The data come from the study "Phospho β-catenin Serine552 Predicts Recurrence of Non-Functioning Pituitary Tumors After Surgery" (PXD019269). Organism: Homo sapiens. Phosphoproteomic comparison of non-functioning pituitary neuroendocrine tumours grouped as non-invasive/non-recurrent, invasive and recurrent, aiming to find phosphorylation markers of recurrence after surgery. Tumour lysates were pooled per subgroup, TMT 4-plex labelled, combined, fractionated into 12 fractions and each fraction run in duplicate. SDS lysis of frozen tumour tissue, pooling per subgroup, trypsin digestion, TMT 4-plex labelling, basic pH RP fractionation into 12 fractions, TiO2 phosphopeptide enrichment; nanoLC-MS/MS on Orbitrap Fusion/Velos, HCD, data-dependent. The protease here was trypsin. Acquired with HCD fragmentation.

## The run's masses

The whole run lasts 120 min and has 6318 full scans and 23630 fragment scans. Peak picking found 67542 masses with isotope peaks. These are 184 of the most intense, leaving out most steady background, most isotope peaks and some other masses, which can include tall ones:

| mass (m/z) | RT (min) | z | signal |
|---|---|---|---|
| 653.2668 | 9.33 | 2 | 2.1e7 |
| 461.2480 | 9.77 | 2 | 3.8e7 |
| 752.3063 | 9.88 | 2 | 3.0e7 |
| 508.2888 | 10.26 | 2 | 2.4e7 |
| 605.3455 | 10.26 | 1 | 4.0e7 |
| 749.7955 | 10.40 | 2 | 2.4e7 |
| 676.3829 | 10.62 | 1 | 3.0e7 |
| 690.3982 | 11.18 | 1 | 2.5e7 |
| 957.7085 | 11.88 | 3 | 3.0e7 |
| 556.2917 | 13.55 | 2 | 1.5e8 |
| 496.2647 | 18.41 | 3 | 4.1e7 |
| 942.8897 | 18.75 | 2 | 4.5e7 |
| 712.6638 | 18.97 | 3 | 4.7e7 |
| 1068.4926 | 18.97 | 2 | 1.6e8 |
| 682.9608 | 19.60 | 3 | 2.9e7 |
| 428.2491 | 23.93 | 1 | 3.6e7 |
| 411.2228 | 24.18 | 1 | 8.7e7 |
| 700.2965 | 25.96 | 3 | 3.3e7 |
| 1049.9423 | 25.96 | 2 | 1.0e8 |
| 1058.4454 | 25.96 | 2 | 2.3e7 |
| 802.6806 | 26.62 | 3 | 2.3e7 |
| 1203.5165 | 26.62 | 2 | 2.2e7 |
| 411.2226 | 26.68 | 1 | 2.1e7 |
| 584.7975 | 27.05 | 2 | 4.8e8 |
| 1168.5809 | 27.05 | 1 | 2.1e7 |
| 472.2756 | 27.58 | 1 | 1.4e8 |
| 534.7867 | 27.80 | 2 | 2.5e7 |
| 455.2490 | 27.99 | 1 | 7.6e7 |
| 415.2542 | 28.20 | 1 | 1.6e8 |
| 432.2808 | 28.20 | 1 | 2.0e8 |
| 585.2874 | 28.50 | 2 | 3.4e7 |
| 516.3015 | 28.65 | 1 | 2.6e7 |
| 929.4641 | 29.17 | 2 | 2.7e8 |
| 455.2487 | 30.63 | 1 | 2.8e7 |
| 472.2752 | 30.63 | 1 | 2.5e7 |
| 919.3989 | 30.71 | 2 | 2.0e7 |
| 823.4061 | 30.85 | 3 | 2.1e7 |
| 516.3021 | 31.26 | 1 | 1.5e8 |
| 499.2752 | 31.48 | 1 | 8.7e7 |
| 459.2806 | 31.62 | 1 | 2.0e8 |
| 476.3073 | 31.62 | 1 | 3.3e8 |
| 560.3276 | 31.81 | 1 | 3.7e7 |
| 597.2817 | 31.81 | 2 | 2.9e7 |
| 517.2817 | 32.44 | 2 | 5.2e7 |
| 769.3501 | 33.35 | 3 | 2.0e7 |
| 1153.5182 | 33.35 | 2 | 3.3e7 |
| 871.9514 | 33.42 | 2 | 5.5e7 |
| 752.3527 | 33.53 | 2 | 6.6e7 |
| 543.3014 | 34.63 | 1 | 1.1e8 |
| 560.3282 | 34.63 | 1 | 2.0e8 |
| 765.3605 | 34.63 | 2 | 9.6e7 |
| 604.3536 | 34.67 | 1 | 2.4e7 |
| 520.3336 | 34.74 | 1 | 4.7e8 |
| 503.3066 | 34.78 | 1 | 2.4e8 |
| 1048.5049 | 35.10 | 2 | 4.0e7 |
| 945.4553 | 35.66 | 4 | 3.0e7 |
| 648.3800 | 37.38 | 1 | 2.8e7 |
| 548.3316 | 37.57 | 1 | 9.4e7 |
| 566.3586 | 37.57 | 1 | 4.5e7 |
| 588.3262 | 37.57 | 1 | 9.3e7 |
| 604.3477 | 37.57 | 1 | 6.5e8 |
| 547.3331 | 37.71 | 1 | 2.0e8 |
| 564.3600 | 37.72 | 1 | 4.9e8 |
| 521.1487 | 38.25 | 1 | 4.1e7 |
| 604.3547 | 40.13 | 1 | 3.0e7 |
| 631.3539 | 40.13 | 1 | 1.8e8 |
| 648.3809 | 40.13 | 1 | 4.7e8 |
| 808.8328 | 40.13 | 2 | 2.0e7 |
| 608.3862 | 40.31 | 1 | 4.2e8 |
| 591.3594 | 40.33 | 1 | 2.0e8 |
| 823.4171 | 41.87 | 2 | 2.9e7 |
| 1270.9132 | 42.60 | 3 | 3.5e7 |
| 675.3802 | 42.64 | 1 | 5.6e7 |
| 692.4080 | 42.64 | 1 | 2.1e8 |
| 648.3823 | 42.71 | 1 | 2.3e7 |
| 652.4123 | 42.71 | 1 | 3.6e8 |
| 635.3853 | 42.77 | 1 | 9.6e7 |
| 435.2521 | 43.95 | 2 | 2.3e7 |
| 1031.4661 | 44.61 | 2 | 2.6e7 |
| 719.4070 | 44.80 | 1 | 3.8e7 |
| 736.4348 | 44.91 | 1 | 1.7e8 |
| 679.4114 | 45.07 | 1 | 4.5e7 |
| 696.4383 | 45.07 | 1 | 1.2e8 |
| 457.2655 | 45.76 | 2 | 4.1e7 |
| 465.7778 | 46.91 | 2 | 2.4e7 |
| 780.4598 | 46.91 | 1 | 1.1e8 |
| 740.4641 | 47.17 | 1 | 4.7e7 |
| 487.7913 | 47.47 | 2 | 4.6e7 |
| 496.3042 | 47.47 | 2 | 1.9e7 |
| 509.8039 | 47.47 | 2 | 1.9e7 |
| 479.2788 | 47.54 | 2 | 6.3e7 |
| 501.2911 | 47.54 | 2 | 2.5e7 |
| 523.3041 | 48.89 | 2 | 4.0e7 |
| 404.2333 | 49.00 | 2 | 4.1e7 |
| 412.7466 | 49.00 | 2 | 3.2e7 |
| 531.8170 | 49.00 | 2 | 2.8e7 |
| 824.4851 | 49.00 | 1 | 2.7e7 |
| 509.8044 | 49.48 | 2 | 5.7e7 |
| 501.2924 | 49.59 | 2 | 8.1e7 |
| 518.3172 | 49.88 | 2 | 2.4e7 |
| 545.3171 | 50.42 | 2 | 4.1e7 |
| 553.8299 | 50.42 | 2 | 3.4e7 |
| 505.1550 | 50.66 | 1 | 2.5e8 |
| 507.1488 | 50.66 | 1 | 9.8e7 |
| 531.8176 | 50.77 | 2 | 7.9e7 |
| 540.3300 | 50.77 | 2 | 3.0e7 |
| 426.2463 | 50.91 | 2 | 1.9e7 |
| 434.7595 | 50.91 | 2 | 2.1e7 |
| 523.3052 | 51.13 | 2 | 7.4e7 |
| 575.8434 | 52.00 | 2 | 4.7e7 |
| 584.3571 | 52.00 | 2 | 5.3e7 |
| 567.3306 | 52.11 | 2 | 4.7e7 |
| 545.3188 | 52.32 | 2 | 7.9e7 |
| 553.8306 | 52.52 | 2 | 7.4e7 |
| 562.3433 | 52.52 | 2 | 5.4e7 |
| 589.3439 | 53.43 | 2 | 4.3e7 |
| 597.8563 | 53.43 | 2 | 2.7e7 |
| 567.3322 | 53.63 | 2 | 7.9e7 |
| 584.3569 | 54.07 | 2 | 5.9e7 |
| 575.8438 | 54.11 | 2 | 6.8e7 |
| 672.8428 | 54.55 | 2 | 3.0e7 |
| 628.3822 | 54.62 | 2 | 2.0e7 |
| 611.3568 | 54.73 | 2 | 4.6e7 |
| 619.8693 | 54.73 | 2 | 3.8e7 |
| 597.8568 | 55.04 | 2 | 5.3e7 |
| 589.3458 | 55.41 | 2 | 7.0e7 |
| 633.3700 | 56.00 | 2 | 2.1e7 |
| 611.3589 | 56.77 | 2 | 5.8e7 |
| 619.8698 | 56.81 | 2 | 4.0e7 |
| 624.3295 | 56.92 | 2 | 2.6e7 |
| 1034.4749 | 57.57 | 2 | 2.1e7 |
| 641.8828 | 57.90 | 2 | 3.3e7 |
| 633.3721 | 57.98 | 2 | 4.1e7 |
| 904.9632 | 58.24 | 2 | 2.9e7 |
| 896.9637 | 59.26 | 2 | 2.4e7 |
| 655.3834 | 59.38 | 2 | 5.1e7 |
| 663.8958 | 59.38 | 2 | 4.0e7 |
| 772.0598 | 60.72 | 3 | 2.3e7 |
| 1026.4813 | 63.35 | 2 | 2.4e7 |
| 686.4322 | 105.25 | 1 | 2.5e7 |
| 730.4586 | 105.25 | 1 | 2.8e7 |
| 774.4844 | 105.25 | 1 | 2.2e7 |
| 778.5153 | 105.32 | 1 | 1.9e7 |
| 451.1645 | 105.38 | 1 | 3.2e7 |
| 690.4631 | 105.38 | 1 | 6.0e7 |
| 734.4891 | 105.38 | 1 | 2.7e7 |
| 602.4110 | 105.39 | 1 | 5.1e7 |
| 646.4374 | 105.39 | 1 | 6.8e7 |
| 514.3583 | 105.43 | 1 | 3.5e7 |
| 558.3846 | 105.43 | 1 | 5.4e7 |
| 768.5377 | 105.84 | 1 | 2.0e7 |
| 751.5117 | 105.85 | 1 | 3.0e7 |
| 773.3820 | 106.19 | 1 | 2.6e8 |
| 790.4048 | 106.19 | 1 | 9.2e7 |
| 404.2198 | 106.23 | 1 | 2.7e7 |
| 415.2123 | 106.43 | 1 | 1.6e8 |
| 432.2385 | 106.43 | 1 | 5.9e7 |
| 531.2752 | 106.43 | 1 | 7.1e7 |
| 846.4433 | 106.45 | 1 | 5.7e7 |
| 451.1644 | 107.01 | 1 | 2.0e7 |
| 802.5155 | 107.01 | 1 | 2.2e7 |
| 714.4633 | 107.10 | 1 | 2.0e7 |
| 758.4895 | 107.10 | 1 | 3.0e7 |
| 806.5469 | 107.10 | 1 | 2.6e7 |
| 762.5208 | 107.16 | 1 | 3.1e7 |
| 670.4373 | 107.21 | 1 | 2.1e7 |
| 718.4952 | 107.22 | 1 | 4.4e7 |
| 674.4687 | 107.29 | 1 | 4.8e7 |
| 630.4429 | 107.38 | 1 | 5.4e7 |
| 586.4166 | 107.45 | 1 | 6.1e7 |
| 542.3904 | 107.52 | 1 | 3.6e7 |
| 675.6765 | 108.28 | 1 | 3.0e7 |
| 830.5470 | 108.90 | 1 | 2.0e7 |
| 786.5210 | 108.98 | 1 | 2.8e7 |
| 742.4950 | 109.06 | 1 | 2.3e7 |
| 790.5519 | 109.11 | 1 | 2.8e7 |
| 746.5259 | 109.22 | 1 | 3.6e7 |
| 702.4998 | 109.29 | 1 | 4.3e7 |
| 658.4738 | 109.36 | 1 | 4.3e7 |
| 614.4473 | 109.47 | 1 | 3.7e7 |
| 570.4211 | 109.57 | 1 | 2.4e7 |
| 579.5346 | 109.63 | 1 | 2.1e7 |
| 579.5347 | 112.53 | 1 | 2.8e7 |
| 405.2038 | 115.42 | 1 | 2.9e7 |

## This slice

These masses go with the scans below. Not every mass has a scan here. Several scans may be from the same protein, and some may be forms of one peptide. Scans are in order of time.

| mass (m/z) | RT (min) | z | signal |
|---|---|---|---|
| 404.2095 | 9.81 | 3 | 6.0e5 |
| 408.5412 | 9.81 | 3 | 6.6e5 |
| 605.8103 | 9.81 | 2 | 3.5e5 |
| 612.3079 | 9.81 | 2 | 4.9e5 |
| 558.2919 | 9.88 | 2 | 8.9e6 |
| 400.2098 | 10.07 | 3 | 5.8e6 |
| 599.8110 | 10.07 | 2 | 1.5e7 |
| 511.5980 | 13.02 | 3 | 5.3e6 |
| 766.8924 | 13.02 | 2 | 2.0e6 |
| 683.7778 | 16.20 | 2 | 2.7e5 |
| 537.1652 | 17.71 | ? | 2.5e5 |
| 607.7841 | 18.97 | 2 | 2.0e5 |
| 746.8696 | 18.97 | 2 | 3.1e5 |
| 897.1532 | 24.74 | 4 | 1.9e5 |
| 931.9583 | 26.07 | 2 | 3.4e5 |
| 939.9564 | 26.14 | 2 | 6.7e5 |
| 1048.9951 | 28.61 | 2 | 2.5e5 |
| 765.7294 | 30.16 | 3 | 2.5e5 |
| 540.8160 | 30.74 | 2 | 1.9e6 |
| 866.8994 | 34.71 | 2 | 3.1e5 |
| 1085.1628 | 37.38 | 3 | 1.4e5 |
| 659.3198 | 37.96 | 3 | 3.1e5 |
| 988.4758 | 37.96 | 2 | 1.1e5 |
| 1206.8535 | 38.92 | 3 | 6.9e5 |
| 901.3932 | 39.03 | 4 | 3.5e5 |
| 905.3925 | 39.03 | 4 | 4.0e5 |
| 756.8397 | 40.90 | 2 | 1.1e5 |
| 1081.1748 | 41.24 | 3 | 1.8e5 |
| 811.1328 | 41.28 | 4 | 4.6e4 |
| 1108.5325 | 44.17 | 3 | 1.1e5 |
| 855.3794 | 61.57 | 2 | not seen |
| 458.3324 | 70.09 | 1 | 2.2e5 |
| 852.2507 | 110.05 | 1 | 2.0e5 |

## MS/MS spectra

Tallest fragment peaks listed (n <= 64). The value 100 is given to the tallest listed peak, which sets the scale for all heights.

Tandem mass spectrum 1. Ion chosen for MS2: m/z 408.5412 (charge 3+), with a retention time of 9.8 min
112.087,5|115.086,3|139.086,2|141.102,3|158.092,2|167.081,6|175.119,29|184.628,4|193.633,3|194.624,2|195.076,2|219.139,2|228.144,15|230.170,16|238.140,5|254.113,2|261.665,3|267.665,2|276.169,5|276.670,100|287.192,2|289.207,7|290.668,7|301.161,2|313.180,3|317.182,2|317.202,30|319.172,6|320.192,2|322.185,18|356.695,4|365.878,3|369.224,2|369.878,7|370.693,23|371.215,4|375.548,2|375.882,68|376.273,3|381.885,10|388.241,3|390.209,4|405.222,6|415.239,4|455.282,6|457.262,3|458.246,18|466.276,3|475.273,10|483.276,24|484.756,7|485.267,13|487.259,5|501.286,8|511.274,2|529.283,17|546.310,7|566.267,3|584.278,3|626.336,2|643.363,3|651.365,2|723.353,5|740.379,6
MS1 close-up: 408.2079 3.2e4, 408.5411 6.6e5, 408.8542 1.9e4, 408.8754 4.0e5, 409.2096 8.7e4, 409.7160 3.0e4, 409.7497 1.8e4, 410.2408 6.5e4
Assignments:
y1: 175.12
y3: 388.24
y3^2: 194.62
y4: 475.27
y4^2: 238.14
y5: 546.31
y6: 643.36
y6^2: 322.19
b1: 317.20
y1-NH3: 158.09
y3-NH3: 371.22
y4-H2O: 457.26
y4-NH3: 458.25
y5-NH3: 529.28
y6-NH3: 626.34
y6-H2O^2: 313.18
y7-H3PO4^2: 356.70
y8-H3PO4^2: 405.22
b3-H3PO4: 483.28
b5-H3PO4: 651.37
a1: 289.21
precursor-H3PO4^3: 375.88
SGR internal: 301.16
imm R-NH3: 112.09
cleaved tag: 230.17
Proposed peptide: [+229.1629]-SPS[+79.9663]PASGRR [0.99]
Protein: Serine/arginine repetitive matrix protein 2 (SRRM2, Q9UQ35)

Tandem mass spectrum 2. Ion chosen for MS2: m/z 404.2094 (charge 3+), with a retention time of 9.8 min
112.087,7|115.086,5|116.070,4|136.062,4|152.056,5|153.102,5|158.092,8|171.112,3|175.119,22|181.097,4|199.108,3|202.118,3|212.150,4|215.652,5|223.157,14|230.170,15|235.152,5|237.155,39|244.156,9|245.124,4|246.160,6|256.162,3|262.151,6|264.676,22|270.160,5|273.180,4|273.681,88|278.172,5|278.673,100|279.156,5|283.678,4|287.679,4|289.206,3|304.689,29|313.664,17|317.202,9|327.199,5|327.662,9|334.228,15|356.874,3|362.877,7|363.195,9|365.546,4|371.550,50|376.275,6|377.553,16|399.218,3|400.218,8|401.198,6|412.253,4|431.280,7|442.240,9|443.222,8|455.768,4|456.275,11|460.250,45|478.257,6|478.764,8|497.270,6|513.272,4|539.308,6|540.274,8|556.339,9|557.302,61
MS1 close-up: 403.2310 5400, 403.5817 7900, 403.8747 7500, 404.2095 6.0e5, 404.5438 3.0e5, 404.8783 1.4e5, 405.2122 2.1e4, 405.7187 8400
Assignments:
y1: 175.12
y2: 262.15
y3: 363.20
y4: 460.25
y5: 557.30
y5^2: 279.16
b1: 317.20
b2^2: 237.16
b3^2: 327.66
y1-NH3: 158.09
y2-NH3: 245.12
y4-H2O: 442.24
y4-NH3: 443.22
y5-NH3: 540.27
b2-NH3: 456.28
b3-H3PO4: 556.34
b3-H3PO4^2: 278.67
b4-H3PO4^2: 327.20
a1: 289.21
precursor-H3PO4^3: 371.55
PT-CO internal: 171.11
PT-H2O internal: 181.10
PT internal: 199.11
imm R-NH3: 112.09
cleaved tag: 230.17
Proposed peptide: [+229.1629]-SRT[+79.9663]PPTSR [0.99]
Protein: Serine/arginine repetitive matrix protein 2 (SRRM2, Q9UQ35)

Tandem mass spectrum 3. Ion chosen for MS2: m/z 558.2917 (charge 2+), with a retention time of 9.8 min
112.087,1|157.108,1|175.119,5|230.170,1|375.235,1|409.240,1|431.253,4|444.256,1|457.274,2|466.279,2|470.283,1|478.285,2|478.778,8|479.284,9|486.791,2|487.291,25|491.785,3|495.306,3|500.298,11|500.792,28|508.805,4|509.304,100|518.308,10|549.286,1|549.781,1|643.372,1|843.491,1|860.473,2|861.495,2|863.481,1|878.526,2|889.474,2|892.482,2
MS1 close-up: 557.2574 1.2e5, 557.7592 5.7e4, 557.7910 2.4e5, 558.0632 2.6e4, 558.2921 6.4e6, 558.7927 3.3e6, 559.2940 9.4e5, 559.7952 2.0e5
Assignments:
y1: 175.12
y3: 375.24
y1-H2O: 157.11
y4-H3PO4: 444.26
b4-H3PO4: 643.37
b6-H3PO4: 843.49
precursor-H3PO4^2: 509.30
precursor-H2O^2: 549.29
precursor-NH3^2: 549.78
imm R-NH3: 112.09
cleaved tag: 230.17
Proposed peptide: [+229.1629]-SRTS[+79.9663]VTR [0.70]; alternatively [+229.1629]-S[+79.9663]RTSVTR [0.15]; alternatively none of these [0.15]
Positional isomers that this scan does not fully resolve.
Protein: Serine/arginine repetitive matrix protein 2 (SRRM2, Q9UQ35)

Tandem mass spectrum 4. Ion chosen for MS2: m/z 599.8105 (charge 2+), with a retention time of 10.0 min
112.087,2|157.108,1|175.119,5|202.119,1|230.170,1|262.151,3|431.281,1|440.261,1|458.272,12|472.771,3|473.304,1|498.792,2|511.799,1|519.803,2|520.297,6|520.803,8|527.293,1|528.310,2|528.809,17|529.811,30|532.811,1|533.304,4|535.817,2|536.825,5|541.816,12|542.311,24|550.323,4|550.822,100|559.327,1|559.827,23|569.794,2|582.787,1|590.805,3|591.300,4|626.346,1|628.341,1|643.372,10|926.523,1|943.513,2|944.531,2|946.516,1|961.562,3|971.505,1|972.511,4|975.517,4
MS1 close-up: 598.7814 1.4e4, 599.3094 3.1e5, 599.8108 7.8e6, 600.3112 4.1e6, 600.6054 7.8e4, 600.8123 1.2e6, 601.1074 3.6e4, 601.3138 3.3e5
Assignments:
y1: 175.12
y2: 262.15
y4: 458.27
b2: 473.30
y1-H2O: 157.11
y4-H2O: 440.26
y5-H3PO4: 527.29
y6-H3PO4: 628.34
b4-H3PO4: 643.37
b7-H3PO4: 926.52
precursor-H3PO4^2: 550.82
precursor-H2O^2: 590.81
precursor-NH3^2: 591.30
imm R-NH3: 112.09
cleaved tag: 230.17
Proposed peptide: [+229.1629]-SRTS[+79.9663]PVSR [0.98]
Protein: Serine/arginine repetitive matrix protein 2 (SRRM2, Q9UQ35)

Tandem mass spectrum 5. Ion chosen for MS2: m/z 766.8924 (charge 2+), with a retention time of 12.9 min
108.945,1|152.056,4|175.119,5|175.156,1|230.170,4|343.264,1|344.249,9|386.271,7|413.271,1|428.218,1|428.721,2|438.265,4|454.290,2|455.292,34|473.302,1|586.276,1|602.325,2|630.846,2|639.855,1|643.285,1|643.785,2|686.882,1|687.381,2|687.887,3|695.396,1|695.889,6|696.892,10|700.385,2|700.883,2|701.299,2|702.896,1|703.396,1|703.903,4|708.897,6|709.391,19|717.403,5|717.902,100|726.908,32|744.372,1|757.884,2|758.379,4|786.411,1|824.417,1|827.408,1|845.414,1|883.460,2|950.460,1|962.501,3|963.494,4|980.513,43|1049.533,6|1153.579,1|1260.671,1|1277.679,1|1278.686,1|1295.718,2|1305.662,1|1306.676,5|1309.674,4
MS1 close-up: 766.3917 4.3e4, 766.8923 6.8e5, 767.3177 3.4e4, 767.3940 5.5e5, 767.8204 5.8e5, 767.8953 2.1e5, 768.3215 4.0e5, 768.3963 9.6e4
Assignments:
y1: 175.12
y5: 602.33
y7: 786.41
y8: 883.46
y9: 980.51
b1: 386.27
y9-H2O: 962.50
y9-NH3: 963.49
y10-H3PO4: 1049.53
b2-H3PO4: 455.29
b5-NH3: 827.41
b10-H3PO4^2: 630.85
precursor-H3PO4^2: 717.90
precursor-H2O^2: 757.88
precursor-NH3^2: 758.38
cleaved tag: 230.17
Proposed peptide: [+229.1629]-RS[+79.9663]PPPSPTTQR [0.99]
Protein: Dynamin-3 (DNM3, Q9UQ16)

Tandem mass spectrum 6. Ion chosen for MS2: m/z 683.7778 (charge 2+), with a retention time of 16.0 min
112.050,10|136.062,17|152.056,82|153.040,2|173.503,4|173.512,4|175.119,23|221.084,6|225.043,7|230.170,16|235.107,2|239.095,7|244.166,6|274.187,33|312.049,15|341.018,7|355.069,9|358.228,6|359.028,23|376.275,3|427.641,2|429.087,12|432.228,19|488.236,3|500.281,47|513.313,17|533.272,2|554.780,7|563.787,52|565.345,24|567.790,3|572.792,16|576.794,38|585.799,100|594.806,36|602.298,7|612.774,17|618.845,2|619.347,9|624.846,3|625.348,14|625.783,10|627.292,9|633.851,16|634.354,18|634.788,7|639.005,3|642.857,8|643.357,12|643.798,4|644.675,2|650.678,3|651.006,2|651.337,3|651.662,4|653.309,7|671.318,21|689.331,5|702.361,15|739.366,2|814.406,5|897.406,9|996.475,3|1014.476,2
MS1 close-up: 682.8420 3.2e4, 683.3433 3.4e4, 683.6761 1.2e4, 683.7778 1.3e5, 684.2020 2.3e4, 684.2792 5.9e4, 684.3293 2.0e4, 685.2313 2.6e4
Assignments:
y1: 175.12
y2: 274.19
y4: 500.28
b2: 432.23
b3: 533.27
b4-H3PO4: 602.30
precursor-H3PO4^2: 634.79
cleaved tag: 230.17
Proposed peptide: [+229.1629]-SDTS[+79.9663]S[+79.9663]PEVR [0.95]
Protein: Serine/arginine repetitive matrix protein 2 (SRRM2, Q9UQ35)

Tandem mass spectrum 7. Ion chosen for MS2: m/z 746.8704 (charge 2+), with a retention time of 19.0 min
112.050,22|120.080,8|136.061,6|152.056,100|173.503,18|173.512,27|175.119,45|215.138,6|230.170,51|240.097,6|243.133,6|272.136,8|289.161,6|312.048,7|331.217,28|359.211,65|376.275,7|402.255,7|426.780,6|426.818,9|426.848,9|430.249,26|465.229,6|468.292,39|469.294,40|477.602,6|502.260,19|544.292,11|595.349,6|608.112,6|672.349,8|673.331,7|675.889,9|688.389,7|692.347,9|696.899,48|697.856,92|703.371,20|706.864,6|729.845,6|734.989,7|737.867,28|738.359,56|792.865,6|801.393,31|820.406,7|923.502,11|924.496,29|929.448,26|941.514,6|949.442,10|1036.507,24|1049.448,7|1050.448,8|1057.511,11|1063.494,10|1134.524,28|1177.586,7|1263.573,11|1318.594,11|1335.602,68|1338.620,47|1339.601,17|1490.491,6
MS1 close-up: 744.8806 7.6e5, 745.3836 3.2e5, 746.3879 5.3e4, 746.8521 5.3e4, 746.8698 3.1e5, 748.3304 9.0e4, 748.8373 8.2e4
Assignments:
y1: 175.12
y2: 289.16
y5: 692.35
y6: 820.41
y7: 949.44
y8: 1063.49
y9: 1134.52
b1: 359.21
b2: 430.25
b3: 544.29
b4: 673.33
b5: 801.39
b6: 929.45
b7: 1057.51
y2-NH3: 272.14
a1: 331.22
a2: 402.26
precursor-H2O^2: 737.87
precursor-NH3^2: 738.36
imm F: 120.08
cleaved tag: 230.17
Proposed peptide: [+229.1629]-EANQ[+0.9840]QQQFNR [0.85]; alternatively [+229.1629]-EANQQ[+0.9840]QQFNR [0.15]
Positional isomers that this scan does not fully resolve.
Protein: Spectrin alpha chain, non-erythrocytic 1 (SPTAN1, Q13813)

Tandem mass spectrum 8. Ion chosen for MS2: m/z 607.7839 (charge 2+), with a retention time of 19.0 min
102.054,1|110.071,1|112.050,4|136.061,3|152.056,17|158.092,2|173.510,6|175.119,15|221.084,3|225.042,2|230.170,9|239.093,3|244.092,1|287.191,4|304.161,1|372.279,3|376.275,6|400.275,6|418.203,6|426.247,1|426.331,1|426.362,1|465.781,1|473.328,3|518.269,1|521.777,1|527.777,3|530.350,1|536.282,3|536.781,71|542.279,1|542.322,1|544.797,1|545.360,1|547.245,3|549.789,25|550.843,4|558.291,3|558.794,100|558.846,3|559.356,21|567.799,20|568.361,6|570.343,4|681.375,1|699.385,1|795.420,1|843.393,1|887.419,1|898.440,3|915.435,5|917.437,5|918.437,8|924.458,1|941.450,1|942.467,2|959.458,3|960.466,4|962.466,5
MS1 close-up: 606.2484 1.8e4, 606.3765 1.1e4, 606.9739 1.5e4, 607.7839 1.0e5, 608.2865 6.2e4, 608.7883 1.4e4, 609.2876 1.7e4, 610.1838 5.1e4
Assignments:
y1: 175.12
y2: 304.16
y3: 418.20
y4: 547.25
b1: 287.19
b2: 400.28
y1-NH3: 158.09
b4-H3PO4: 570.34
b5-H3PO4: 699.39
b7-H3PO4: 942.47
a2: 372.28
a3: 473.33
precursor-H3PO4^2: 558.79
imm E: 102.05
cleaved tag: 230.17
Proposed peptide: [+229.1629]-GITS[+79.9663]ENER [0.75]; alternatively [+229.1629]-GIT[+79.9663]SENER [0.20]
Positional isomers that this scan does not fully resolve.
Protein: Wolframin (WFS1, O76024)

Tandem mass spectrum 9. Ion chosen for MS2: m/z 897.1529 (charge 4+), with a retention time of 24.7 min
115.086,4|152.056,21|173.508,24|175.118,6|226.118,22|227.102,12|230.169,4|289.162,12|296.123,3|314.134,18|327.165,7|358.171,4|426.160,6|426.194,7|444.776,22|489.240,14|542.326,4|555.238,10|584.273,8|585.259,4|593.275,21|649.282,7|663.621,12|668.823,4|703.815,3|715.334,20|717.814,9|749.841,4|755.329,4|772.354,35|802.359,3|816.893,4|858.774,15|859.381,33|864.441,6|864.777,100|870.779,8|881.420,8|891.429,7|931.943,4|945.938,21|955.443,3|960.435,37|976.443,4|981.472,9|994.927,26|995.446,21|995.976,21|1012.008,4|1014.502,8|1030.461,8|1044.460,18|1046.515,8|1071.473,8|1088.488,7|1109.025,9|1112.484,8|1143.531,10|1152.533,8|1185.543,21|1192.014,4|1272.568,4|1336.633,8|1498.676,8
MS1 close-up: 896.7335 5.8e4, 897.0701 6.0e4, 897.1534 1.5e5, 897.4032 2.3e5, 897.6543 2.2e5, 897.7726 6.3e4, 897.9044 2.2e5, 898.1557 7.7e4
Assignments:
y1: 175.12
y2: 289.16
y4: 489.24
y6: 715.33
y6^2: 358.17
y7: 772.35
y8: 859.38
y9: 960.44
y10: 1088.49
y11: 1185.54
y11^2: 593.28
y12: 1272.57
y14: 1498.68
y14^2: 749.84
b7: 1112.48
b8^2: 585.26
b9^2: 649.28
b10^2: 717.81
b15^2: 994.93
b15^3: 663.62
b16^2: 1044.46
y7-NH3: 755.33
y10-NH3: 1071.47
y11-H2O^2: 584.27
b3-H3PO4: 542.33
b7-H3PO4: 1014.50
b10-H3PO4: 1336.63
b10-H3PO4^2: 668.82
b13-H3PO4^2: 816.89
b14-H3PO4^2: 881.42
b15-H3PO4^2: 945.94
b19-H2O^2: 1192.01
PQ internal: 226.12
PE internal: 227.10
PES-H2O internal: 296.12
PES internal: 314.13
PQT internal: 327.17
PAQE internal: 426.19
PAQEE internal: 555.24
cleaved tag: 230.17
Proposed peptide: [+229.1629]-RSS[+79.9663]EEVDGQHPAQEEVPESPQTSGPEAENR [0.55]; alternatively [+229.1629]-RS[+79.9663]SEEVDGQHPAQEEVPESPQTSGPEAENR [0.45]
Positional isomers that this scan does not fully resolve.
Protein: CapZ-interacting protein (RCSD1, Q6JBY9)

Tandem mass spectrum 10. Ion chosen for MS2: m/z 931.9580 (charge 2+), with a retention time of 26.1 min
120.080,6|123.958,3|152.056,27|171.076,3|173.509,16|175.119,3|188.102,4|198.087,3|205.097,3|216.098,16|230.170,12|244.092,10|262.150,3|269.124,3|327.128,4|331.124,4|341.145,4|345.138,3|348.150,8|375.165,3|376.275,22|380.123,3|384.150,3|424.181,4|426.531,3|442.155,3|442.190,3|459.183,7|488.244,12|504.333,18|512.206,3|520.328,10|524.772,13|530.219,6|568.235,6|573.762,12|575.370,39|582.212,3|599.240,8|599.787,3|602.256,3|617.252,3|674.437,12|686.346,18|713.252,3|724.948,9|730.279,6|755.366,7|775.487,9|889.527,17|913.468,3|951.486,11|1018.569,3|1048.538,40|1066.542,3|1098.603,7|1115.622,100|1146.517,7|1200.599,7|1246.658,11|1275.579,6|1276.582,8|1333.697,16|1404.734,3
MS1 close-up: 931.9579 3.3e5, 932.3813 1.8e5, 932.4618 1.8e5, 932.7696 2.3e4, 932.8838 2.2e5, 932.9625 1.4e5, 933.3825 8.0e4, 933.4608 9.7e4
Assignments:
y1: 376.28
y2: 504.33
y3: 575.37
y4: 674.44
y5: 775.49
y6: 889.53
y7: 1018.57
y8: 1115.62
y9: 1246.66
y10: 1333.70
y11: 1404.73
b2: 216.10
b3: 331.12
b4: 459.18
b5: 530.22
b6: 617.25
y8-NH3: 1098.60
b2-H2O: 198.09
b4-NH3: 442.16
b5-H2O: 512.21
b6-H2O: 599.24
b7-H2O: 730.28
a2: 188.10
DQ internal: 244.09
TDQ-H2O internal: 327.13
PEN internal: 341.15
TDQ internal: 345.14
PENT internal: 442.19
cleaved tag: 230.17
Proposed peptide: NTDQASMPENTVAQK[+229.1629] [0.99]
Protein: Myosin-10 (MYH10, P35580)

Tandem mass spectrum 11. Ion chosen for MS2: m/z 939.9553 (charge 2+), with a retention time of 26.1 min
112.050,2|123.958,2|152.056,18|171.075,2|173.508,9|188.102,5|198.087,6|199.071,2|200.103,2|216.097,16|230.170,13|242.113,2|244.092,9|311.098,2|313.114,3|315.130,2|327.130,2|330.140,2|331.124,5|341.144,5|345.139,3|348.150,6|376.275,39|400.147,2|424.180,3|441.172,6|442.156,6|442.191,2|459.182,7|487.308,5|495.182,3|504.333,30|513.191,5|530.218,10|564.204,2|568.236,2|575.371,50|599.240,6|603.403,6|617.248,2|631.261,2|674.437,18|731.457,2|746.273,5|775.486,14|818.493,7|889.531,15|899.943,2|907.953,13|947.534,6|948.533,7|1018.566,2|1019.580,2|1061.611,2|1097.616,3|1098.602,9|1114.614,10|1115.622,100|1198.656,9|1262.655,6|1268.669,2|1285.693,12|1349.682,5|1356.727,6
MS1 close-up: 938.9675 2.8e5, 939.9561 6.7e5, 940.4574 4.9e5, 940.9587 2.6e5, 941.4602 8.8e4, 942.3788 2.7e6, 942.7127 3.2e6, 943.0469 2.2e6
Relative to scan 10, the neutral mass is about 15.99 Da heavier. Shared peaks include scan 10's y1, y2, y3, y4, y5, y6, y7 and y8. Moved by the same mass: scan 10's y9 to 1262.66, y10 to 1349.68.
Assignments:
y1: 376.28
y2: 504.33
y3: 575.37
y4: 674.44
y5: 775.49
y6: 889.53
y7: 1018.57
y8: 1115.62
y9: 1262.66
y10: 1349.68
b2: 216.10
b3: 331.12
b4: 459.18
b5: 530.22
b6: 617.25
y2-NH3: 487.31
y8-H2O: 1097.62
y8-NH3: 1098.60
y9-CH4SO: 1198.66
y10-CH4SO: 1285.69
y11-CH4SO: 1356.73
b2-H2O: 198.09
b2-NH3: 199.07
b3-H2O: 313.11
b4-H2O: 441.17
b4-NH3: 442.16
b5-NH3: 513.19
b6-H2O: 599.24
b7-H2O: 746.27
a2: 188.10
precursor-CH4SO^2: 907.95
QA internal: 200.10
DQ internal: 244.09
DQA internal: 315.13
TDQ-H2O internal: 327.13
PEN internal: 341.14
TDQ internal: 345.14
PENT internal: 442.19
cleaved tag: 230.17
Proposed peptide: NTDQASM[+15.9949]PENTVAQK[+229.1629] [0.99]
Protein: Myosin-10 (MYH10, P35580)

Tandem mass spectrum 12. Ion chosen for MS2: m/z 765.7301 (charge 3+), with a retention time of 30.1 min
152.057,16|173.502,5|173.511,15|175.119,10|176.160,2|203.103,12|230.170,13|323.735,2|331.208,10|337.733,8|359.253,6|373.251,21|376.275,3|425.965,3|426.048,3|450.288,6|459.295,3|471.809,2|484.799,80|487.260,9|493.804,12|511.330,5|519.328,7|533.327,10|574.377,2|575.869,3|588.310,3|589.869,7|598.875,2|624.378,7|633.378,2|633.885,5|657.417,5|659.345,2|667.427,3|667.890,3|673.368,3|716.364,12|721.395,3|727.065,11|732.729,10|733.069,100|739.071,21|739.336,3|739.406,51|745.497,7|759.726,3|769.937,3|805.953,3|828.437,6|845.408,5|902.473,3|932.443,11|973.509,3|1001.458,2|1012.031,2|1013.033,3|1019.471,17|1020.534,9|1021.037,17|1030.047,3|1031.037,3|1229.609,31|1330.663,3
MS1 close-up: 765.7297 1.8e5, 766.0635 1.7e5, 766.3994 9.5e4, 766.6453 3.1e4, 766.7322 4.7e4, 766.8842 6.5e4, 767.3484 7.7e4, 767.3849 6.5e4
Assignments:
y1: 175.12
y3: 331.21
y6: 588.31
y7: 659.35
y8: 716.36
y9: 845.41
y10: 932.44
y11: 1019.47
y13: 1229.61
b2^2: 337.73
b3: 745.50
b3^2: 373.25
b5^2: 450.29
y11-H2O: 1001.46
b6-H3PO4^2: 484.80
b7-H3PO4^2: 533.33
b8-H3PO4^2: 589.87
b9-H3PO4^2: 633.38
b9-H2O^2: 673.37
b12-H3PO4^2: 769.94
precursor-H3PO4^3: 733.07
precursor-H2O^3: 759.73
cleaved tag: 230.17
Proposed peptide: [+229.1629]-SK[+229.1629]APGS[+79.9663]PLSSEGAAGEGVR [0.99]
Protein: CapZ-interacting protein (RCSD1, Q6JBY9)

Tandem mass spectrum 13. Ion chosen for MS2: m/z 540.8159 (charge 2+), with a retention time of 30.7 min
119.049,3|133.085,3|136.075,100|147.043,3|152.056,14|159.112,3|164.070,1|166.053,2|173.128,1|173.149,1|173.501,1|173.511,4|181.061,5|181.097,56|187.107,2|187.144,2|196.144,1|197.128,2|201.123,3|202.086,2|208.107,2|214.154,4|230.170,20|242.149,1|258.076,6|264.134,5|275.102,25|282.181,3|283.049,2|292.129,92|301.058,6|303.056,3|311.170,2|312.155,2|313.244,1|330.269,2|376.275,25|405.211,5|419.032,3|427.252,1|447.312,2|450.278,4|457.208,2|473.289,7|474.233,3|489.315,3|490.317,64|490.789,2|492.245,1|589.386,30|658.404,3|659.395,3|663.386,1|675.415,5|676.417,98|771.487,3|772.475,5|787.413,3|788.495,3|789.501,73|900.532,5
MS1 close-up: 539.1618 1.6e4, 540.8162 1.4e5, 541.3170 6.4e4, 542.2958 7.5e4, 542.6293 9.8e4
Assignments:
y1: 376.28
y2: 490.32
y3: 589.39
y4: 676.42
y5: 789.50
b2: 292.13
b3: 405.21
b4: 492.25
y2-NH3: 473.29
y4-H2O: 658.40
y4-NH3: 659.40
y5-H2O: 771.49
y5-NH3: 772.48
y6-NH3: 900.53
y6-H2O^2: 450.28
b2-NH3: 275.10
b4-H2O: 474.23
a2: 264.13
SV-CO internal: 159.11
IS-CO internal: 173.13
SV internal: 187.11
IS internal: 201.12
QI-CO internal: 214.15
QI internal: 242.15
imm Y: 136.08
cleaved tag: 230.17
Proposed peptide: YQISVNK[+229.1629] [0.99]
Protein: Fibrinogen beta chain (FGB, P02675)

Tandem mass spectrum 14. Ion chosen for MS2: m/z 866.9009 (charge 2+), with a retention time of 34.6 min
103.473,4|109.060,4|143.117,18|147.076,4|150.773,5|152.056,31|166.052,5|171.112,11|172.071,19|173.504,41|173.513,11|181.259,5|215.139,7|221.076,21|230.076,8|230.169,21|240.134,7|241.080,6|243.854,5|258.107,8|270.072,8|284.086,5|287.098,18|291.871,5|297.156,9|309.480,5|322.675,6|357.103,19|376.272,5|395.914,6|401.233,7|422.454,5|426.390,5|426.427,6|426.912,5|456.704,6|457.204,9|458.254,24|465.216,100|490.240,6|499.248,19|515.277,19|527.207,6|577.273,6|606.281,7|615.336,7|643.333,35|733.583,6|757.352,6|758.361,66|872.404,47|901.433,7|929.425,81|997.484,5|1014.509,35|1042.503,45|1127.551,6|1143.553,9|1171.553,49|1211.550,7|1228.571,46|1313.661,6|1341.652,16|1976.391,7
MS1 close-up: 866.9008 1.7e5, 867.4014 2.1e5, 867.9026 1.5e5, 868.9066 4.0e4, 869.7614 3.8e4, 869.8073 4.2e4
Assignments:
y2: 221.08
b3: 401.23
b4: 458.25
b5: 515.28
b6: 643.33
b7: 758.36
b8: 872.40
b9: 929.43
b10: 1042.50
b11: 1171.55
b12: 1228.57
b13: 1341.65
b12-NH3: 1211.55
a6: 615.34
a9: 901.43
a10: 1014.51
a11: 1143.55
a13: 1313.66
GL-CO internal: 143.12
GL internal: 171.11
NG internal: 172.07
DN internal: 230.08
DNG internal: 287.10
cleaved tag: 230.17
Proposed peptide: [+229.1629]-GGGGGQDNGLEGLGNDS [0.99]
Protein: U1 small nuclear ribonucleoprotein 70 kDa (SNRNP70, P08621)

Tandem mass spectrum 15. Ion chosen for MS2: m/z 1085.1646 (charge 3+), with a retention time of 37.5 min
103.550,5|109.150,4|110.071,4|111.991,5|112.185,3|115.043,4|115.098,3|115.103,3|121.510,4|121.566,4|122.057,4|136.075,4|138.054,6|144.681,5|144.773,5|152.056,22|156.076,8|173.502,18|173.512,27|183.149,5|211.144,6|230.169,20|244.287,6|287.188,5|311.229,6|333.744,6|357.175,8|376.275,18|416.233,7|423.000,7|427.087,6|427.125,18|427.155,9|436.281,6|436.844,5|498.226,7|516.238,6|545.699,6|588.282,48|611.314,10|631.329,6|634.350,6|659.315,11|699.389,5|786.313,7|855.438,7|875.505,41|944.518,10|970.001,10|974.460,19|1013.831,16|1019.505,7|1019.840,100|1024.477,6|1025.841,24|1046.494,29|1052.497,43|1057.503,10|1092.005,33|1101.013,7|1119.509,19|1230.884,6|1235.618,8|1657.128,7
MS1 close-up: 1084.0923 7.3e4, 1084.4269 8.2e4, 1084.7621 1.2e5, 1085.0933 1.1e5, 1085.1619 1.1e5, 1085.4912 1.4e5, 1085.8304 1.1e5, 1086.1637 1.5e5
Assignments:
y1: 376.28
y6: 875.51
b1: 287.19
b2: 416.23
b4: 588.28
b5: 659.32
b9: 1119.51
b17^2: 974.46
y7-H3PO4: 944.52
y7-H2O: 1024.48
b19-H3PO4^2: 1057.50
precursor-H3PO4^3: 1052.50
PGTT internal: 357.18
cleaved tag: 230.17
Proposed peptide: [+229.1629]-GEGDAPFSEPGTTSTQRPS[+79.9663]S[+79.9663]PETATK[+229.1629] [0.75]; alternatively none of these [0.25]
Protein: Serine/arginine repetitive matrix protein 2 (SRRM2, Q9UQ35), if the peptide is right

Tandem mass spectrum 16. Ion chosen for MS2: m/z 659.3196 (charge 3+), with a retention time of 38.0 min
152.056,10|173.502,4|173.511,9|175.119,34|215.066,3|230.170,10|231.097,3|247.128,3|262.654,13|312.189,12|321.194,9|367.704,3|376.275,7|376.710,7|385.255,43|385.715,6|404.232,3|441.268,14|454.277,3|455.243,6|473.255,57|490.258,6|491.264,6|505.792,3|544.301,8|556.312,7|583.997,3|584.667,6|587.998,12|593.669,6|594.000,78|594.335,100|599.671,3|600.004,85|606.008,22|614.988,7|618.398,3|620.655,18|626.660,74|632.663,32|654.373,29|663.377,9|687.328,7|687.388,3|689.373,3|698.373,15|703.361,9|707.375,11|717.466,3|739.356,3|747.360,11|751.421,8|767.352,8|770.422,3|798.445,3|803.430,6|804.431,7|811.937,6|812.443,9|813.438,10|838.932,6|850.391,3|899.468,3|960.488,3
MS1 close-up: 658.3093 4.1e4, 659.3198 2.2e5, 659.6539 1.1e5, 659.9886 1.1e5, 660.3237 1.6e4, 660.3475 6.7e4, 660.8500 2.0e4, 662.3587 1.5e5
Assignments:
y1: 175.12
y3: 385.26
y8^2: 490.26
y12^2: 703.36
b2: 404.23
b5: 767.35
y4-H3PO4: 454.28
y8-H3PO4^2: 441.27
y9-H3PO4^2: 505.79
y10-H3PO4^2: 556.31
y12-H3PO4^2: 654.37
b3-H3PO4: 473.26
b6-H3PO4: 770.42
b6-H2O: 850.39
b7-H3PO4: 899.47
b12-H3PO4^2: 747.36
a5: 739.36
precursor-H3PO4^3: 626.66
cleaved tag: 230.17
Proposed peptide: [+229.1629]-SSS[+79.9663]PVTELASRS[+79.9663]PIR [0.95]
Protein: Serine/arginine repetitive matrix protein 2 (SRRM2, Q9UQ35)

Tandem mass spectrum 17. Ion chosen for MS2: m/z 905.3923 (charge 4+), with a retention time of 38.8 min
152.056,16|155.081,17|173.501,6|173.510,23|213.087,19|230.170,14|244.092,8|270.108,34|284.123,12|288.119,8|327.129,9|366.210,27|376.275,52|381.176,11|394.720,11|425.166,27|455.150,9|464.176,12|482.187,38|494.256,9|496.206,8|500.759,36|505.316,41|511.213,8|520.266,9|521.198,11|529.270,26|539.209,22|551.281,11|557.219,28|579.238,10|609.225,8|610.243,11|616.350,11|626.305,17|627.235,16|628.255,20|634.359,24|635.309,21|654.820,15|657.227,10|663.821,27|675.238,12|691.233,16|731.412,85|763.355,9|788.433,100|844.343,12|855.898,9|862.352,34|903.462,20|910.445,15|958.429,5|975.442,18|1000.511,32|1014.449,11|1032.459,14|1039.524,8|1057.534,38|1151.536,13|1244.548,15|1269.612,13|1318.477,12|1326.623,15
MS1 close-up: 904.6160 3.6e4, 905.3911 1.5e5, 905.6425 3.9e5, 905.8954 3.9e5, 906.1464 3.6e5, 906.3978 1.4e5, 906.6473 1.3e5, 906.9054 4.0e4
Assignments:
y1: 376.28
y2: 505.32
y3: 634.36
y4: 731.41
y4^2: 366.21
y5: 788.43
y5^2: 394.72
y6: 903.46
y7: 1000.51
y7^2: 500.76
y8: 1057.53
y8^2: 529.27
y10: 1269.61
y10^2: 635.31
y11: 1326.62
y11^2: 663.82
y16^2: 910.45
b8: 675.24
b15: 1318.48
y3-H2O: 616.35
y8-H2O: 1039.52
y8-H2O^2: 520.27
y10-H2O^2: 626.31
y11-H2O^2: 654.82
b8-H2O: 657.23
GP internal: 155.08
PD internal: 213.09
AGD internal: 244.09
DGP internal: 270.11
DAP internal: 284.12
SEA internal: 288.12
GPDG internal: 327.13
DAPP internal: 381.18
PPDD internal: 425.17
PPDDG internal: 482.19
PPGEL internal: 494.26
PDGPE internal: 496.21
PDGPDG internal: 539.21
PPGELG internal: 551.28
PPDDGP internal: 579.24
cleaved tag: 230.17
Proposed peptide: GGGGDMAEP[+15.9949]SEAGDAPPDDGPPGELGPDGPDGPEEK[+229.1629] [0.50]; alternatively GGGGDM[+15.9949]AEPSEAGDAPPDDGPPGELGPDGPDGPEEK[+229.1629] [0.20]; alternatively GGGGDMAEPSEAGDAPPDDGPP[+15.9949]GELGPDGPDGPEEK[+229.1629] [0.10]; alternatively none of these [0.20]
Positional isomers that this scan does not fully resolve.
Protein: U1 small nuclear ribonucleoprotein 70 kDa (SNRNP70, P08621), if the peptide is right

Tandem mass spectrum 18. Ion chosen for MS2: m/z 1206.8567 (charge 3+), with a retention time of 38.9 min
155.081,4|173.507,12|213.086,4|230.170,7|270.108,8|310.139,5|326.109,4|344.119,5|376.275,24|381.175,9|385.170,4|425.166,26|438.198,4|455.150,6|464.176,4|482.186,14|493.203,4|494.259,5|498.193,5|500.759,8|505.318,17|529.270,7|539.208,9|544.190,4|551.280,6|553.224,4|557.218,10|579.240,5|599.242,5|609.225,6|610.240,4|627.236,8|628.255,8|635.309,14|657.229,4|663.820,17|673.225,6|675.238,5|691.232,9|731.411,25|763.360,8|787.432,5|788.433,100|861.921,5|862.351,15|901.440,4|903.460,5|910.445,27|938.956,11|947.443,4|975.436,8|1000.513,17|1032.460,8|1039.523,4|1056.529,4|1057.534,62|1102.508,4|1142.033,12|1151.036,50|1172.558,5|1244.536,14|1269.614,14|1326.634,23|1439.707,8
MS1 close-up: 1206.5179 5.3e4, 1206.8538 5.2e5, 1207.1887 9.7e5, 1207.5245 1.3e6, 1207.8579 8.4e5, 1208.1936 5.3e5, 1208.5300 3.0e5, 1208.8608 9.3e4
Assignments:
y1: 376.28
y2: 505.32
y4: 731.41
y5: 788.43
y6: 903.46
y7: 1000.51
y7^2: 500.76
y8: 1057.53
y8^2: 529.27
y9: 1172.56
y10: 1269.61
y10^2: 635.31
y11: 1326.63
y11^2: 663.82
y12: 1439.71
y15^2: 861.92
y16^2: 910.45
y17^2: 938.96
y20^2: 1102.51
y21^2: 1151.04
b5: 344.12
b8: 691.23
y8-H2O: 1039.52
y16-H2O^2: 901.44
y21-H2O^2: 1142.03
b5-H2O: 326.11
b7-CH4SO: 498.19
b8-CH4SO: 627.24
b8-H2O: 673.23
GP internal: 155.08
PD internal: 213.09
DGP internal: 270.11
PPD internal: 310.14
DAPP internal: 381.18
AEPS internal: 385.17
PPDD internal: 425.17
PPDDG internal: 482.19
PPGEL internal: 494.26
PDGPDG internal: 539.21
PPGELG internal: 551.28
PSEAGD internal: 557.22
PPDDGP internal: 579.24
cleaved tag: 230.17
Proposed peptide: GGGGDM[+15.9949]AEPSEAGDAPPDDGPPGELGPDGPDGPEEK[+229.1629] [0.80]; alternatively GGGGDMAEP[+15.9949]SEAGDAPPDDGPPGELGPDGPDGPEEK[+229.1629] [0.15]
Positional isomers that this scan does not fully resolve.
Protein: U1 small nuclear ribonucleoprotein 70 kDa (SNRNP70, P08621)

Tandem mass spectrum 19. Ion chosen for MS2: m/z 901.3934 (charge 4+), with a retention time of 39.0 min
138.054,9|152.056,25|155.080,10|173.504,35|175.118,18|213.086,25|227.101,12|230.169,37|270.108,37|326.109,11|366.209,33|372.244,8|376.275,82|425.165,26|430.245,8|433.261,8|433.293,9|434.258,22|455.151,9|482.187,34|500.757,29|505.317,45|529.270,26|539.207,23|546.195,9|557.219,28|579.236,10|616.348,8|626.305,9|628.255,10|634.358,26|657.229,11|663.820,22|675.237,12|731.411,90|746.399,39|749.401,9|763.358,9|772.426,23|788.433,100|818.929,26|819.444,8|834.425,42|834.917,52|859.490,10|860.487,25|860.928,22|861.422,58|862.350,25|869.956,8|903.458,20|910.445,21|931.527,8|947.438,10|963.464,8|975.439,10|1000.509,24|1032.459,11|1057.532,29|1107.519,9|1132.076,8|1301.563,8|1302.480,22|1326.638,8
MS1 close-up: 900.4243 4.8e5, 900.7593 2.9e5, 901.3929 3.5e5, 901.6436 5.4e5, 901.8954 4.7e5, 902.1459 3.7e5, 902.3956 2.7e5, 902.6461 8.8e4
Assignments:
y1: 376.28
y2: 505.32
y3: 634.36
y4: 731.41
y4^2: 366.21
y5: 788.43
y6: 903.46
y7: 1000.51
y7^2: 500.76
y8: 1057.53
y8^2: 529.27
y11: 1326.64
y11^2: 663.82
y16^2: 910.45
b7: 546.20
b8: 675.24
b15: 1302.48
y3-H2O: 616.35
y10-H2O^2: 626.31
b5-H2O: 326.11
b8-H2O: 657.23
GP internal: 155.08
PD internal: 213.09
EP internal: 227.10
DGP internal: 270.11
PPDD internal: 425.17
PPDDG internal: 482.19
PDGPDG internal: 539.21
PSEAGD internal: 557.22
PPDDGP internal: 579.24
cleaved tag: 230.17
Proposed peptide: GGGGDMAEPSEAGDAPPDDGPPGELGPDGPDGPEEK[+229.1629] [0.90]
Protein: U1 small nuclear ribonucleoprotein 70 kDa (SNRNP70, P08621)

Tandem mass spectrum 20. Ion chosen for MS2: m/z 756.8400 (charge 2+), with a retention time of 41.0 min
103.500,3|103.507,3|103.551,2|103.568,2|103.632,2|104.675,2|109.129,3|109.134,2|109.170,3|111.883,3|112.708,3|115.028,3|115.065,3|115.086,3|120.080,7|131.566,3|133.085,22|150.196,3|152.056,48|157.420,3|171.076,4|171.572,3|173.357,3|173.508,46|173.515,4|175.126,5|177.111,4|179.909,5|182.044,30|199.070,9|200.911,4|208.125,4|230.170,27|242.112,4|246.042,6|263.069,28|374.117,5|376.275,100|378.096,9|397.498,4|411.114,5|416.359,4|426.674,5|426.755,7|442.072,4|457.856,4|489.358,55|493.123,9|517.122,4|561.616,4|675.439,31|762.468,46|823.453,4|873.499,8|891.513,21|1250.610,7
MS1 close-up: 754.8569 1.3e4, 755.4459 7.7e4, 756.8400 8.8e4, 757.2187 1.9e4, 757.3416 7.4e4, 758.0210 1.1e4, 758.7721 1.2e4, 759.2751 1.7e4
Assignments:
y1: 376.28
y2: 489.36
y3: 675.44
y4: 762.47
y5: 891.51
y8: 1250.61
b2: 263.07
b3: 378.10
b4: 493.12
y5-H2O: 873.50
b2-CH4SO: 199.07
DEE internal: 374.12
cleaved tag: 230.17
Proposed peptide: DM[+15.9949]DDEESWIK[+229.1629] [0.99]
Protein: Spectrin alpha chain, non-erythrocytic 1 (SPTAN1, Q13813)

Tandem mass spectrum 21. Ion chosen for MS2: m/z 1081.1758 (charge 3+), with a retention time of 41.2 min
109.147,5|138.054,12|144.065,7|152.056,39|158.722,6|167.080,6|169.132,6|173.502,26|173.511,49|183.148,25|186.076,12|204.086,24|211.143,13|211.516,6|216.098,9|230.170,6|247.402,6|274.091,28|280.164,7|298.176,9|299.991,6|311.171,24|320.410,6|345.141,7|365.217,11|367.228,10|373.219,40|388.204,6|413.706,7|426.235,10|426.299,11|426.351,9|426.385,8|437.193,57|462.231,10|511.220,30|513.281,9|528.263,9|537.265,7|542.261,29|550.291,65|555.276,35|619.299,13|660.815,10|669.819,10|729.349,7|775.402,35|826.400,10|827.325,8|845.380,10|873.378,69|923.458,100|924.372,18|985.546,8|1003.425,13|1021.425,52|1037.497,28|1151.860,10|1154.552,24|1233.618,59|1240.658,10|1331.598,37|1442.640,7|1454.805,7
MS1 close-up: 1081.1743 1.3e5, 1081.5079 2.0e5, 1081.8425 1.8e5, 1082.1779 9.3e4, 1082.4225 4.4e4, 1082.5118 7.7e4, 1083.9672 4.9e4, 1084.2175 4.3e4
Assignments:
y3: 373.22
y7: 827.33
y8: 924.37
y9: 1021.43
y9^2: 511.22
y12: 1331.60
b1: 367.23
b6: 873.38
b6^2: 437.19
b8^2: 542.26
b9: 1154.55
y5-H3PO4: 513.28
y7-H3PO4: 729.35
y8-H3PO4: 826.40
y8-H3PO4^2: 413.71
y9-H3PO4: 923.46
y9-H2O: 1003.43
y9-H3PO4^2: 462.23
y10-H3PO4: 1037.50
y12-H3PO4: 1233.62
b4-H3PO4: 550.29
b6-H3PO4: 775.40
b6-H3PO4^2: 388.20
b8-H3PO4: 985.55
b10-H2O^2: 619.30
b11-H2O^2: 669.82
a6: 845.38
PL-CO internal: 183.15
PL internal: 211.14
SQ internal: 216.10
PLS-H2O internal: 280.16
PLS internal: 298.18
PVN internal: 311.17
SQE internal: 345.14
PLSQ internal: 426.24
PLSQE internal: 555.28
cleaved tag: 230.17
Proposed peptide: [+229.1629]-HGGS[+79.9663]PQPLATTPLSQEPVNPPSEAS[+79.9663]PTR [0.85]; alternatively none of these [0.15]
Protein: Serine/arginine repetitive matrix protein 2 (SRRM2, Q9UQ35)

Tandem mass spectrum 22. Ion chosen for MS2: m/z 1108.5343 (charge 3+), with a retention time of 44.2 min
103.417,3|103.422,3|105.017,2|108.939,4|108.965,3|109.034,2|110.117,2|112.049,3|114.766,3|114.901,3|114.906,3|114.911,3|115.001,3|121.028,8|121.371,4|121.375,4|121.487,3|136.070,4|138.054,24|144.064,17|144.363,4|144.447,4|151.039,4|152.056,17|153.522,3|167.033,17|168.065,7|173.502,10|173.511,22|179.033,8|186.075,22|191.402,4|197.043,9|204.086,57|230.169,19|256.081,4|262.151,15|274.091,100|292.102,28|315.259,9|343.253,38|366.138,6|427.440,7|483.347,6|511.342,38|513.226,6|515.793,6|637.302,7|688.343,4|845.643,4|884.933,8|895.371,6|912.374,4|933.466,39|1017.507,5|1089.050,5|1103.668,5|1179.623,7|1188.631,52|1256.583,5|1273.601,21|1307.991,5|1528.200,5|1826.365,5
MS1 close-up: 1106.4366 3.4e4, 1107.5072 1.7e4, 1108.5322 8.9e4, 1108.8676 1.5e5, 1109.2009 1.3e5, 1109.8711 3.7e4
Assignments: none
Proposed peptide: no peptide assigned

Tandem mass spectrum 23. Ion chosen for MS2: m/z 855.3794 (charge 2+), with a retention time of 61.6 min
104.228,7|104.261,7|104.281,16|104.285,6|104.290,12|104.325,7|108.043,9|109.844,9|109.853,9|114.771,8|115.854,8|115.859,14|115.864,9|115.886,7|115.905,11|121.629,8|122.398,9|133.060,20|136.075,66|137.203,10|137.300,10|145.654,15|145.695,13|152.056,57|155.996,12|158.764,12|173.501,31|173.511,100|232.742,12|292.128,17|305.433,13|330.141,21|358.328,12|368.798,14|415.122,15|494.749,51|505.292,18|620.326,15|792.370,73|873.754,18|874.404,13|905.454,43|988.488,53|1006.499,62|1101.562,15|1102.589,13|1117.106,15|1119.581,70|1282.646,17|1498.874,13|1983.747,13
Assignments:
y1: 133.06
b2: 505.29
b3: 620.33
b5: 792.37
b6: 905.45
b7: 1006.50
b8: 1119.58
b9: 1282.65
y3-H3PO4: 330.14
b7-H2O: 988.49
YQ internal: 292.13
imm Y: 136.08
Proposed peptide: [+229.1629]-FQDGDLTLYQS[+79.9663]N [0.90]
Protein: Glutathione S-transferase P (GSTP1, P09211)

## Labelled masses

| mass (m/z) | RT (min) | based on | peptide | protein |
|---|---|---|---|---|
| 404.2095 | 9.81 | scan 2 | [+229.1629]-SRT[+79.9663]PPTSR | SRRM2 |
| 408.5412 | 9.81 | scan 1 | [+229.1629]-SPS[+79.9663]PASGRR | SRRM2 |
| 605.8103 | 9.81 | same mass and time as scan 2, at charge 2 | [+229.1629]-SRT[+79.9663]PPTSR | SRRM2 |
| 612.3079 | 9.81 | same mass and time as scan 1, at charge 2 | [+229.1629]-SPS[+79.9663]PASGRR | SRRM2 |
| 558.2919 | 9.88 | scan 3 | [+229.1629]-SRTS[+79.9663]VTR (site uncertain) | SRRM2 |
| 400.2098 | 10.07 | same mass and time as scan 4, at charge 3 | [+229.1629]-SRTS[+79.9663]PVSR | SRRM2 |
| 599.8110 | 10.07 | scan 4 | [+229.1629]-SRTS[+79.9663]PVSR | SRRM2 |
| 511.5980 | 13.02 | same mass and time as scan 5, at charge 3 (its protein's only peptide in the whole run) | [+229.1629]-RS[+79.9663]PPPSPTTQR | DNM3 (rests on one peptide) |
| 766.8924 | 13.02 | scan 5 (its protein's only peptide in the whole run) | [+229.1629]-RS[+79.9663]PPPSPTTQR | DNM3 (rests on one peptide) |
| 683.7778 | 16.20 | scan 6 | [+229.1629]-SDTS[+79.9663]S[+79.9663]PEVR | SRRM2 |
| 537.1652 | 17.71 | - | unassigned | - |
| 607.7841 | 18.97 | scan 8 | [+229.1629]-GITS[+79.9663]ENER (site uncertain) | WFS1 |
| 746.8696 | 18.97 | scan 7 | [+229.1629]-EANQ[+0.9840]QQQFNR (site uncertain) | SPTAN1 |
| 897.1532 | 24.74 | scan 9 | [+229.1629]-RSS[+79.9663]EEVDGQHPAQEEVPESPQTSGPEAENR (site uncertain) | RCSD1 |
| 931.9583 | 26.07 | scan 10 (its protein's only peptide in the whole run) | NTDQASMPENTVAQK[+229.1629] | MYH10 (rests on one peptide) |
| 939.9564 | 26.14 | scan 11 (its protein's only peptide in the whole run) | NTDQASM[+15.9949]PENTVAQK[+229.1629] | MYH10 (rests on one peptide) |
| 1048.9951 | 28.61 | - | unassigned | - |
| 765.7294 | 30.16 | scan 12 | [+229.1629]-SK[+229.1629]APGS[+79.9663]PLSSEGAAGEGVR | RCSD1 |
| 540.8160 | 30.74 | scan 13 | YQISVNK[+229.1629] | FGB |
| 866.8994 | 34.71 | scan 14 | [+229.1629]-GGGGGQDNGLEGLGNDS | SNRNP70 |
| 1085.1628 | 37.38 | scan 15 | [+229.1629]-GEGDAPFSEPGTTSTQRPS[+79.9663]S[+79.9663]PETATK[+229.1629] (uncertain) | SRRM2, if the peptide is right |
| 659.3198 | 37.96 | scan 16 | [+229.1629]-SSS[+79.9663]PVTELASRS[+79.9663]PIR | SRRM2 |
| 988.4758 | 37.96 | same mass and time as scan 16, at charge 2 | [+229.1629]-SSS[+79.9663]PVTELASRS[+79.9663]PIR | SRRM2 |
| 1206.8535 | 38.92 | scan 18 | GGGGDM[+15.9949]AEPSEAGDAPPDDGPPGELGPDGPDGPEEK[+229.1629] (site uncertain) | SNRNP70 |
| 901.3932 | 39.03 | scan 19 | GGGGDMAEPSEAGDAPPDDGPPGELGPDGPDGPEEK[+229.1629] | SNRNP70 |
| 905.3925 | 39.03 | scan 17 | GGGGDMAEP[+15.9949]SEAGDAPPDDGPPGELGPDGPDGPEEK[+229.1629] (only a guess) | SNRNP70, if the peptide is right |
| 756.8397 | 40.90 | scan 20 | DM[+15.9949]DDEESWIK[+229.1629] | SPTAN1 |
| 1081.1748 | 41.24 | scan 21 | [+229.1629]-HGGS[+79.9663]PQPLATTPLSQEPVNPPSEAS[+79.9663]PTR | SRRM2 |
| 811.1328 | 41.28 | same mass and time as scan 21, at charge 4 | [+229.1629]-HGGS[+79.9663]PQPLATTPLSQEPVNPPSEAS[+79.9663]PTR | SRRM2 |
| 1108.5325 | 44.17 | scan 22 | unassigned | - |
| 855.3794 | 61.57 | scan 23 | [+229.1629]-FQDGDLTLYQS[+79.9663]N | GSTP1 |
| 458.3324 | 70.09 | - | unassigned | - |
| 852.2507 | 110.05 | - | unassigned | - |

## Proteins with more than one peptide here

- Scans 1, 2, 3, 4, 6, 16 and 21: 7 peptides of Serine/arginine repetitive matrix protein 2 (SRRM2, Q9UQ35). These scans cover residues 295-303, 374-401, 1069-1077, 1101-1115, 1842-1849, 1890-1897 and 1902-1908 of its 2752 residues. Scan 15 may belong here too.
- Scans 7 and 20: 2 peptides of Spectrin alpha chain, non-erythrocytic 1 (SPTAN1, Q13813). These scans cover residues 676-685 and 1772-1781 of its 2472 residues.
- Scans 9 and 12: 2 peptides of CapZ-interacting protein (RCSD1, Q6JBY9). These scans cover residues 211-229 and 266-295 of its 416 residues.
- Scans 14, 18 and 19: 2 peptides of U1 small nuclear ribonucleoprotein 70 kDa (SNRNP70, P08621). These scans cover residues 311-346 and 394-410 of its 437 residues. Scan 17 may belong here too.